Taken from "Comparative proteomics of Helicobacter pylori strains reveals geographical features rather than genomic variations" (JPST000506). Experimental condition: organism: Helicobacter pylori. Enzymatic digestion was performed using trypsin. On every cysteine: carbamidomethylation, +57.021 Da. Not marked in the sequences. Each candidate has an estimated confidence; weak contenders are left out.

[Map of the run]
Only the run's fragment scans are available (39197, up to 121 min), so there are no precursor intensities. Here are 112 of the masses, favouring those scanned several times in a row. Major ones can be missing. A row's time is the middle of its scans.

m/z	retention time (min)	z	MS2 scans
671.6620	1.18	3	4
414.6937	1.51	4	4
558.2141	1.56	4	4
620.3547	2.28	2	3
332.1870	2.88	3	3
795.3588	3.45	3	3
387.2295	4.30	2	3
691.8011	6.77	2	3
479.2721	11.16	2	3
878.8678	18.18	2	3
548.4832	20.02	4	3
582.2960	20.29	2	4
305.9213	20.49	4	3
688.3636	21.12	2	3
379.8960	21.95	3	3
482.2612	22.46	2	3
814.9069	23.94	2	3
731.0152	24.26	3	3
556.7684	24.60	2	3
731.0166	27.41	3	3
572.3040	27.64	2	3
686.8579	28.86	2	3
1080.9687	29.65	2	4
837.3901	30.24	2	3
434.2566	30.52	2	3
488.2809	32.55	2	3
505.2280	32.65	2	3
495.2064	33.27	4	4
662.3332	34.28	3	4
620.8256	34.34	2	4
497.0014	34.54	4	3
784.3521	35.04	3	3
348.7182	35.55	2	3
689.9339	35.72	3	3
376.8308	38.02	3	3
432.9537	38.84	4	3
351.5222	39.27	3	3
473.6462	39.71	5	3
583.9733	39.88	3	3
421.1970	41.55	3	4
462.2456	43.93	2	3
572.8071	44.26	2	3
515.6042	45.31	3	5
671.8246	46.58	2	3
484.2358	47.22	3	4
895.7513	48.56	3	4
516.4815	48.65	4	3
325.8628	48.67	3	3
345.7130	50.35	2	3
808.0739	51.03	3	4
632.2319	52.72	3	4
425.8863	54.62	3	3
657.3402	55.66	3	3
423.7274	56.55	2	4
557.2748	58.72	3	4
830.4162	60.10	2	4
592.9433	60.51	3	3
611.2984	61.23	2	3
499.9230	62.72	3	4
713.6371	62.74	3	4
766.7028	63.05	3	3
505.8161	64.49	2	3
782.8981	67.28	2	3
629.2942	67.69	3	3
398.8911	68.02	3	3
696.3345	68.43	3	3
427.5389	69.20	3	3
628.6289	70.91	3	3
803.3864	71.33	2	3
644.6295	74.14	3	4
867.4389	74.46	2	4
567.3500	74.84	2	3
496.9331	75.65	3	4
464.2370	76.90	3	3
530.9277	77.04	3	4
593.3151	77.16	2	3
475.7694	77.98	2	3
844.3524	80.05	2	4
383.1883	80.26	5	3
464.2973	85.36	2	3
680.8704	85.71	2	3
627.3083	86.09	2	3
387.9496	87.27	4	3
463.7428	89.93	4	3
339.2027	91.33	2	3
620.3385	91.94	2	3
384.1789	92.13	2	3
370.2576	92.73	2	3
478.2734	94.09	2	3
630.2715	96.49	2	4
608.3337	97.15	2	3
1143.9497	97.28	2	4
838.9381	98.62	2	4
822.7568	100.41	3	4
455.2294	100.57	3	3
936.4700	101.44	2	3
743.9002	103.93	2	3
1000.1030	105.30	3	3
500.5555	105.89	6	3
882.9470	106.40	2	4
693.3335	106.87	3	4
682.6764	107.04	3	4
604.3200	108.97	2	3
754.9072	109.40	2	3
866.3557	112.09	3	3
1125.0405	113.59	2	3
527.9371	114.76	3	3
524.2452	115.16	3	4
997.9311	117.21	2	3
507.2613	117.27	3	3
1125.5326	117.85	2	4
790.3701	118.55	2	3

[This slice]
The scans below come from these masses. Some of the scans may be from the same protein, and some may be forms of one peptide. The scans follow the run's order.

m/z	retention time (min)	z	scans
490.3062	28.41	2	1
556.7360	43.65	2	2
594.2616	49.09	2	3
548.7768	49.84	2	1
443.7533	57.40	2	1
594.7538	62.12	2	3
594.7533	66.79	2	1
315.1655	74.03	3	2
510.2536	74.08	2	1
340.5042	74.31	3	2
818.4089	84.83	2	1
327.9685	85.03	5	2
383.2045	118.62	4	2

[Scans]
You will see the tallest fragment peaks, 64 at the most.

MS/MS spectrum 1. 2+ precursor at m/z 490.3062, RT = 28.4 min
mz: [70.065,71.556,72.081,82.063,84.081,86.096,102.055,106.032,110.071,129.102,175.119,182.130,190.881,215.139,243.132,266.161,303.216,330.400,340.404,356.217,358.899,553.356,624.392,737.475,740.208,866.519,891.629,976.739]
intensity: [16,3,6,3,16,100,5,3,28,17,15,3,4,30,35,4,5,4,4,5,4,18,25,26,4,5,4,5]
Assignment: LELALHKR (confident)
Identified fragments:
* 175.119 = y1 +R
* 303.216 = y2 +K
* 553.356 = y4 +LH
* 624.392 = y5 +A
* 737.475 = y6 +L
* 866.519 = y7 +E
* 243.132 = b2 +LE
* 356.217 = b3 +L
* 215.139 = a2
* 266.161 = internal HK
* 84.081 = imm K-NH3
* 86.096 = imm L/I
* 102.055 = imm E
* 110.071 = imm H

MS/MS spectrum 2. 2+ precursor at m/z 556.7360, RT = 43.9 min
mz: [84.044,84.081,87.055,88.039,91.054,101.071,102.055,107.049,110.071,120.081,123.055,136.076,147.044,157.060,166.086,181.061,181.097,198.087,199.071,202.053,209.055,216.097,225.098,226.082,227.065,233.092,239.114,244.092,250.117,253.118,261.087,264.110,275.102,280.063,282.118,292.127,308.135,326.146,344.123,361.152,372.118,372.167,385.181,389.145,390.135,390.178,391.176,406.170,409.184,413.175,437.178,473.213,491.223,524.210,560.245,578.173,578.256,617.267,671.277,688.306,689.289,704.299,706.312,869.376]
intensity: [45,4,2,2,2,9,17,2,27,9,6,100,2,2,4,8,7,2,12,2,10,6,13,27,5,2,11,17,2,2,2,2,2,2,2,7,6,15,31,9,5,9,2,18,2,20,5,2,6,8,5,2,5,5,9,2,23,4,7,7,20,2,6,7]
Assignment: ENYQSTHSF (confident)
Identified fragments:
* 166.086 = y1 +F
* 253.118 = y2 +S
* 390.178 = y3 +H
* 491.223 = y4 +T
* 578.256 = y5 +S
* 706.312 = y6 +Q
* 869.376 = y7 +Y
* 244.092 = b2 +EN
* 372.167 = y3-H2O
* 473.213 = y4-H2O
* 560.245 = y5-H2O
* 688.306 = y6-H2O
* 689.289 = y6-NH3
* 226.082 = b2-H2O
* 227.065 = b2-NH3
* 389.145 = b3-H2O
* 102.055 = a1
* 216.097 = a2
* 225.098 = internal HS
* 239.114 = internal TH
* 292.127 = internal YQ
* 308.135 = internal STH-H2O
* 326.146 = internal STH
* 406.170 = internal NYQ
* 413.175 = internal STHS
* 84.044 = imm E-H2O
* 87.055 = imm N
* 101.071 = imm Q
* 110.071 = imm H
* 120.081 = imm F
* 136.076 = imm Y

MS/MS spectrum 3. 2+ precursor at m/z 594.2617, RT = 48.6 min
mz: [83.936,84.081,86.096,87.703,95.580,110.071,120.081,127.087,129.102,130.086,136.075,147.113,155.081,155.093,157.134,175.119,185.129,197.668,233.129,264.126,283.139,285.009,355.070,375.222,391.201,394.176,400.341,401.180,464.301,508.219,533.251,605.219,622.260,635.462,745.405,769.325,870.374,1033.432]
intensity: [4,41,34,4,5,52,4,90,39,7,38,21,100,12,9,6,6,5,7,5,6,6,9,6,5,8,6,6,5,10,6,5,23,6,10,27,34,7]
Assignment: GPYTFNNCSK (confident)
Identified fragments:
* 147.113 = y1 +K
* 394.176 = y3 +CS
* 508.219 = y4 +N
* 622.260 = y5 +N
* 769.325 = y6 +F
* 870.374 = y7 +T
* 1033.432 = y8 +Y
* 155.081 = b2 +GP
* 129.102 = y1-H2O
* 130.086 = y1-NH3
* 401.180 = b4-H2O
* 127.087 = a2
* 84.081 = imm K-NH3
* 120.081 = imm F
* 136.075 = imm Y

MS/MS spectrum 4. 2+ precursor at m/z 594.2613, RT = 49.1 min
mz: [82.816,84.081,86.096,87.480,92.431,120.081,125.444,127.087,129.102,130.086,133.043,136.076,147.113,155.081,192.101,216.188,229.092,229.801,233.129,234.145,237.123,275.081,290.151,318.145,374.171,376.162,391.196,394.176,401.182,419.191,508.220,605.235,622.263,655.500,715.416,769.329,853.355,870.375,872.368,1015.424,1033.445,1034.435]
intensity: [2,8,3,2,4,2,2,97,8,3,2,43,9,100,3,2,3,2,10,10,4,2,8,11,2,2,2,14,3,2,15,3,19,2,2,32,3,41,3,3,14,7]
The same precursor as scan 3. The peaks in common include that scan's b2, y1, y3, y4, y5, y6, y7 and y8.
Assignment: GPYTFNNCSK (confident)
Identified fragments:
* 147.113 = y1 +K
* 234.145 = y2 +S
* 394.176 = y3 +C
* 508.220 = y4 +N
* 622.263 = y5 +N
* 769.329 = y6 +F
* 870.375 = y7 +T
* 1033.445 = y8 +Y
* 155.081 = b2 +GP
* 318.145 = b3 +Y
* 419.191 = b4 +T
* 129.102 = y1-H2O
* 130.086 = y1-NH3
* 376.162 = y3-H2O
* 605.235 = y5-NH3
* 853.355 = y7-NH3
* 1015.424 = y8-H2O
* 401.182 = b4-H2O
* 127.087 = a2
* 290.151 = a3
* 391.196 = a4
* 229.092 = internal NN
* 275.081 = internal NC
* 84.081 = imm K-NH3
* 120.081 = imm F
* 133.043 = imm C(cam)
* 136.076 = imm Y

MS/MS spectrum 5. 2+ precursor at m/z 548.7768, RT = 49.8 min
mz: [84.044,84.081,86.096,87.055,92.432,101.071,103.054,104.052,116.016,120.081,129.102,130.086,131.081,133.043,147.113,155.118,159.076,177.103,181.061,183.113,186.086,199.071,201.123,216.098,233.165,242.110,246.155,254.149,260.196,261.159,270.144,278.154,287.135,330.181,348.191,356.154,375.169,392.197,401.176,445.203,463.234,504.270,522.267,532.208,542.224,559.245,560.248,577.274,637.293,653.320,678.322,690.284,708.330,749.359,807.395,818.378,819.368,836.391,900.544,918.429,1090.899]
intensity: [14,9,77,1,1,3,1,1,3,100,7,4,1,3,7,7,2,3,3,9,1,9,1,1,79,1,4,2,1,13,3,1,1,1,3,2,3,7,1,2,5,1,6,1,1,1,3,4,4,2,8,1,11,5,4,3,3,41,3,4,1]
Assignment: FISATNANMK (confident)
Identified fragments:
* 147.113 = y1 +K
* 278.154 = y2 +M
* 392.197 = y3 +N
* 463.234 = y4 +A
* 577.274 = y5 +N
* 678.322 = y6 +T
* 749.359 = y7 +A
* 836.391 = y8 +S
* 261.159 = b2 +FI
* 348.191 = b3 +S
* 129.102 = y1-H2O
* 130.086 = y1-NH3
* 375.169 = y3-NH3
* 560.248 = y5-NH3
* 818.378 = y8-H2O
* 819.368 = y8-NH3
* 330.181 = b3-H2O
* 233.165 = a2
* 131.081 = internal SA-CO
* 159.076 = internal SA
* 183.113 = internal IS-H2O
* 186.086 = internal NA
* 201.123 = internal IS
* 216.098 = internal TN
* 287.135 = internal ATN
* 401.176 = internal TNAN
* 84.081 = imm K-NH3
* 86.096 = imm L/I
* 87.055 = imm N
* 104.052 = imm M
* 120.081 = imm F

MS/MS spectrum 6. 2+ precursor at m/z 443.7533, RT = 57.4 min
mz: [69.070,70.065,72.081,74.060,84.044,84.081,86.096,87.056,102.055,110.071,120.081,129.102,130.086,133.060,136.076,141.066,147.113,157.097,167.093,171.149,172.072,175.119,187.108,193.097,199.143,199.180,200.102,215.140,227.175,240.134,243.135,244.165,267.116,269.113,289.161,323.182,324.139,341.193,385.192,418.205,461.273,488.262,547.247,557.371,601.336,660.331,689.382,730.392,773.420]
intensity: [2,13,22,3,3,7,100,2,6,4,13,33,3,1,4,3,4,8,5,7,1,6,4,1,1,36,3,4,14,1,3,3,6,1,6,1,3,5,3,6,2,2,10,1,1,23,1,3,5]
Assignment: ILLEENR (confident)
Identified fragments:
* 175.119 = y1 +R
* 289.161 = y2 +N
* 418.205 = y3 +E
* 547.247 = y4 +E
* 660.331 = y5 +L
* 773.420 = y6 +L
* 227.175 = b2 +IL
* 199.180 = a2
* 215.140 = internal LE-CO
* 243.135 = internal LE
* 84.044 = imm E-H2O
* 86.096 = imm L/I
* 87.056 = imm N
* 102.055 = imm E

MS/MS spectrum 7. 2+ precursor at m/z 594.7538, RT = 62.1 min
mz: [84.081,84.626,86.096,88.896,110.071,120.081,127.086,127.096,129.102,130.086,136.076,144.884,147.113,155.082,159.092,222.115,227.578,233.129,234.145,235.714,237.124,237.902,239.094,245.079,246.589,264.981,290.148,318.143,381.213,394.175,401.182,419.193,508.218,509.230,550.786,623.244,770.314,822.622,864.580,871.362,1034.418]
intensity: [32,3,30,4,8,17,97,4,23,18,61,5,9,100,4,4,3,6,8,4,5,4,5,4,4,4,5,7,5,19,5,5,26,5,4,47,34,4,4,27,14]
Against scan 3, this peptide measures about 0.98 Da heavier. Recurring here: that scan's b2, y1, y3 and y4. Moved by the same mass: scan 3's y5 to 623.244, y6 to 770.314, y7 to 871.362, y8 to 1034.418.
Assignment: GPYTFN(deam)NCSK (fairly confident)
Identified fragments:
* 147.113 = y1 +K
* 234.145 = y2 +S
* 394.175 = y3 +C
* 508.218 = y4 +N
* 623.244 = y5 +N(deam)
* 770.314 = y6 +F
* 871.362 = y7 +T
* 1034.418 = y8 +Y
* 155.082 = b2 +GP
* 318.143 = b3 +Y
* 419.193 = b4 +T
* 129.102 = y1-H2O
* 130.086 = y1-NH3
* 401.182 = b4-H2O
* 127.086 = a2
* 290.148 = a3
* 84.081 = imm K-NH3
* 120.081 = imm F
* 136.076 = imm Y

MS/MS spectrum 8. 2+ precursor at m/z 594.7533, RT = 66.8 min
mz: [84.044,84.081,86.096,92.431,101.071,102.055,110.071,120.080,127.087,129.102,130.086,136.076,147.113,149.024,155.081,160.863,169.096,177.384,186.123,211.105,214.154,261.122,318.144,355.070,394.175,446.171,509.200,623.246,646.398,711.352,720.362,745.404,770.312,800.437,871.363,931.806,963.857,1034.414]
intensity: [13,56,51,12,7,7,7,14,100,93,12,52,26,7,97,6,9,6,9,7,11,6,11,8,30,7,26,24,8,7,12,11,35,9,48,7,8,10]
Same precursor as scan 7, but 5 min later. A modification may sit on another residue here, which would move the fragments between the two sites. The peaks in common include that scan's b2, b3, y1, y3, y5, y6, y7 and y8.
Assignment: GPYTFNN(deam)CSK (confident)
Identified fragments:
* 147.113 = y1 +K
* 394.175 = y3 +CS
* 509.200 = y4 +N(deam)
* 623.246 = y5 +N
* 770.312 = y6 +F
* 871.363 = y7 +T
* 1034.414 = y8 +Y
* 155.081 = b2 +GP
* 318.144 = b3 +Y
* 129.102 = y1-H2O
* 130.086 = y1-NH3
* 127.087 = a2
* 261.122 = internal PY
* 84.081 = imm K-NH3
* 120.080 = imm F
* 136.076 = imm Y

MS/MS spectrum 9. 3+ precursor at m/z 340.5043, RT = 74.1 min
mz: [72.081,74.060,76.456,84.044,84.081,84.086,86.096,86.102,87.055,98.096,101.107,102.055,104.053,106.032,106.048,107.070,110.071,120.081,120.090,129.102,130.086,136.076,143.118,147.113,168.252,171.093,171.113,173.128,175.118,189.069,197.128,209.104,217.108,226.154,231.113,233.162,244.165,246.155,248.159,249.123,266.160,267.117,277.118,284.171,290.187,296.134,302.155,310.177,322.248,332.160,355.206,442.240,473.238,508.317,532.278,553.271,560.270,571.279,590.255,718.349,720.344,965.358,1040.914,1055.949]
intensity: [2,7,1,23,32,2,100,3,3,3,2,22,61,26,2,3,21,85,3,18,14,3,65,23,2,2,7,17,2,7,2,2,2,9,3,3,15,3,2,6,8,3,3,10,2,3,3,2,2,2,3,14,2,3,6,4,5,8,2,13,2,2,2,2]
Assignment: MGLFESAHK (confident)
Identified fragments:
* 147.113 = y1 +K
* 74.060 = y1(2+)
* 284.171 = y2 +H
* 355.206 = y3 +A
* 442.240 = y4 +S
* 571.279 = y5 +E
* 718.349 = y6 +F
* 189.069 = b2 +MG
* 302.155 = b3 +L
* 129.102 = y1-H2O
* 130.086 = y1-NH3
* 266.160 = y2-H2O
* 553.271 = y5-H2O
* 143.118 = internal GL-CO
* 171.113 = internal GL
* 209.104 = internal AH
* 249.123 = internal FE-CO
* 277.118 = internal FE
* 296.134 = internal SAH
* 84.044 = imm E-H2O
* 84.081 = imm K-NH3
* 86.096 = imm L/I
* 101.107 = imm K
* 102.055 = imm E
* 104.053 = imm M
* 110.071 = imm H
* 120.081 = imm F

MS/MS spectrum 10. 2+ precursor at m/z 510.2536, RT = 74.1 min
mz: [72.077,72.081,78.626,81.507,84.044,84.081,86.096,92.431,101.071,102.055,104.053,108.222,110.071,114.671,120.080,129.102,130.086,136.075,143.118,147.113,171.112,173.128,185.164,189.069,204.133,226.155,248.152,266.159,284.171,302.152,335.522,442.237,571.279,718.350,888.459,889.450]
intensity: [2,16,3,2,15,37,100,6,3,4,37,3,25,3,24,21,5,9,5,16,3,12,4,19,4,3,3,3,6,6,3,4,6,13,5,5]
The same neutral mass as scan 9, at another charge and at about the same time. Shared peaks include scan 9's b2, b3, y1, y2, y4, y5 and y6.
Assignment: MGLFESAHK (confident)
Identified fragments:
* 147.113 = y1 +K
* 284.171 = y2 +H
* 442.237 = y4 +SA
* 571.279 = y5 +E
* 718.350 = y6 +F
* 888.459 = y8 +GL
* 189.069 = b2 +MG
* 302.152 = b3 +L
* 129.102 = y1-H2O
* 130.086 = y1-NH3
* 266.159 = y2-H2O
* 143.118 = internal GL-CO
* 171.112 = internal GL
* 84.044 = imm E-H2O
* 84.081 = imm K-NH3
* 86.096 = imm L/I
* 102.055 = imm E
* 104.053 = imm M
* 110.071 = imm H
* 120.080 = imm F

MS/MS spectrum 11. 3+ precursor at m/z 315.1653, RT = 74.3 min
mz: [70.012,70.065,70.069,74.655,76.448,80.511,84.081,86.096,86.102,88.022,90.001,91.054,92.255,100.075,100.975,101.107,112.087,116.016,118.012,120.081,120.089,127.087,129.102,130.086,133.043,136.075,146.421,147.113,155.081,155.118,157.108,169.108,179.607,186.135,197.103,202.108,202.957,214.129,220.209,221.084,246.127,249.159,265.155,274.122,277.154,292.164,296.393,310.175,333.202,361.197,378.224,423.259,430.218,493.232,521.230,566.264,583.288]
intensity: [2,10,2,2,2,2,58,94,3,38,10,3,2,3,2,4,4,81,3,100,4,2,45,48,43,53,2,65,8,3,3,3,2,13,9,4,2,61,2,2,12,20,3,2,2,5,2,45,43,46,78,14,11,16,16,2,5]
Assignment: RGFCLYK (confident)
Identified fragments:
* 147.113 = y1 +K
* 310.175 = y2 +Y
* 423.259 = y3 +L
* 583.288 = y4 +C
* 214.129 = b2 +RG
* 361.197 = b3 +F
* 521.230 = b4 +C
* 129.102 = y1-H2O
* 130.086 = y1-NH3
* 292.164 = y2-H2O
* 566.264 = y4-NH3
* 197.103 = b2-NH3
* 186.135 = a2
* 333.202 = a3
* 493.232 = a4
* 246.127 = internal CL-CO
* 249.159 = internal LY-CO
* 274.122 = internal CL
* 277.154 = internal LY
* 84.081 = imm K-NH3
* 86.096 = imm L/I
* 101.107 = imm K
* 112.087 = imm R-NH3
* 120.081 = imm F
* 133.043 = imm C(cam)
* 136.075 = imm Y

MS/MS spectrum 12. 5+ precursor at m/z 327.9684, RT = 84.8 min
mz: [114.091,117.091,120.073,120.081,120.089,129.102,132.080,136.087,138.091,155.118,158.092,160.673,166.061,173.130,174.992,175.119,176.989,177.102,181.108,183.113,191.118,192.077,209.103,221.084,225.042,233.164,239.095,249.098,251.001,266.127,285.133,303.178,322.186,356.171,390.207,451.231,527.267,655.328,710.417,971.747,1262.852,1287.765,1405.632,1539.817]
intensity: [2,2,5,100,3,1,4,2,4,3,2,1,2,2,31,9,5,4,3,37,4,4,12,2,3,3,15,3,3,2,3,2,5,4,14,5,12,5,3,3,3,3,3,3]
Assignment: EVFAHFIHQHSQR (fairly confident)
Identified fragments:
* 175.119 = y1 +R
* 303.178 = y2 +Q
* 390.207 = y3 +S
* 527.267 = y4 +H
* 655.328 = y5 +Q
* 158.092 = y1-NH3
* 181.108 = internal AH-CO
* 209.103 = internal AH
* 266.127 = internal HQ
* 285.133 = internal HF
* 356.171 = internal FAH
* 120.081 = imm F

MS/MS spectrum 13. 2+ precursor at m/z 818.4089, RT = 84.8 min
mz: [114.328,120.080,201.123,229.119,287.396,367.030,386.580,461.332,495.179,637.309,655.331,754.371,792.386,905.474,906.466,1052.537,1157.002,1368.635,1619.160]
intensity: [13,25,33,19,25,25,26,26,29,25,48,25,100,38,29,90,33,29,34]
Assignment: EVFAHFIHQHSQR (fairly confident)
Identified fragments:
* 655.331 = y5
* 792.386 = y6 +H
* 905.474 = y7 +I
* 1052.537 = y8 +F
* 229.119 = b2 +EV
* 201.123 = a2
* 120.080 = imm F

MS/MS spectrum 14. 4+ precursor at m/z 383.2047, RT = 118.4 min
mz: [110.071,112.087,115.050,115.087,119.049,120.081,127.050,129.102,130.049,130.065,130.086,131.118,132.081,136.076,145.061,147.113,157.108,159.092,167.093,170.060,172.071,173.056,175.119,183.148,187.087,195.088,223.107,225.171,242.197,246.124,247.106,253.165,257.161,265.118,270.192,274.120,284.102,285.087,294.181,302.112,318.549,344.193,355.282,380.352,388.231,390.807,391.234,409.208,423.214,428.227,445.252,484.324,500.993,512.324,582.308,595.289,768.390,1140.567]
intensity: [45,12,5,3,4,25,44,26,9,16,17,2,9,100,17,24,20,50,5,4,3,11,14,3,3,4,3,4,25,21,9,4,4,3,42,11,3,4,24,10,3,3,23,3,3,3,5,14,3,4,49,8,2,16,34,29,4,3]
Assignment: RLLEYSWHGNVR (confident)
Identified fragments:
* 175.119 = y1 +R
* 388.231 = y3 +NV
* 445.252 = y4 +G
* 582.308 = y5 +H
* 768.390 = y6 +W
* 270.192 = b2 +RL
* 512.324 = b4 +LE
* 157.108 = y1-H2O
* 257.161 = y2-NH3
* 428.227 = y4-NH3
* 253.165 = b2-NH3
* 242.197 = a2
* 355.282 = a3
* 484.324 = a4
* 167.093 = internal HG-CO
* 172.071 = internal GN
* 195.088 = internal HG
* 246.124 = internal SW-CO
* 274.120 = internal SW
* 110.071 = imm H
* 112.087 = imm R-NH3
* 136.076 = imm Y
* 159.092 = imm W

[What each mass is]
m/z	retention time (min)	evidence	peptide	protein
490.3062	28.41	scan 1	LELALHKR	HP_1445 (or a close relative)
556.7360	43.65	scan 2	ENYQSTHSF	hypB
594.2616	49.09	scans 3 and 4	GPYTFNNCSK	Ni/Fe hydrogenase (A0AB73QTL7)
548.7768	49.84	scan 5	FISATNANMK	flgR
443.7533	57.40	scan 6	ILLEENR	Uncharacterized protein (A0ABD6QXZ3)
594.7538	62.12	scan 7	GPYTFN(deam)NCSK	Ni/Fe hydrogenase (A0AB73QTL7)
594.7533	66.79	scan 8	GPYTFNN(deam)CSK	Ni/Fe hydrogenase (A0AB73QTL7)
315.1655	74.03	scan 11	RGFCLYK	Ni/Fe hydrogenase (A0AB73QTL7)
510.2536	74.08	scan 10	MGLFESAHK	a variant or close relative of flgR
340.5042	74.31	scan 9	MGLFESAHK	a variant or close relative of flgR
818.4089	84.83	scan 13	EVFAHFIHQHSQR	flgR
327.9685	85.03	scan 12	EVFAHFIHQHSQR	flgR
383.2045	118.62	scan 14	RLLEYSWHGNVR	a variant or close relative of flgR

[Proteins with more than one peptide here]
- Scans 3, 4, 7, 8 and 11: 2 peptides of Ni/Fe hydrogenase (BB451_04370, A0AB73QTL7). These scans cover residues 281-287 and 292-301 of its 384 residues.
- Scans 5, 9, 10, 12, 13 and 14: 4 peptides of Transcriptional regulatory protein FlgR (flgR, O25408) or of its close relatives.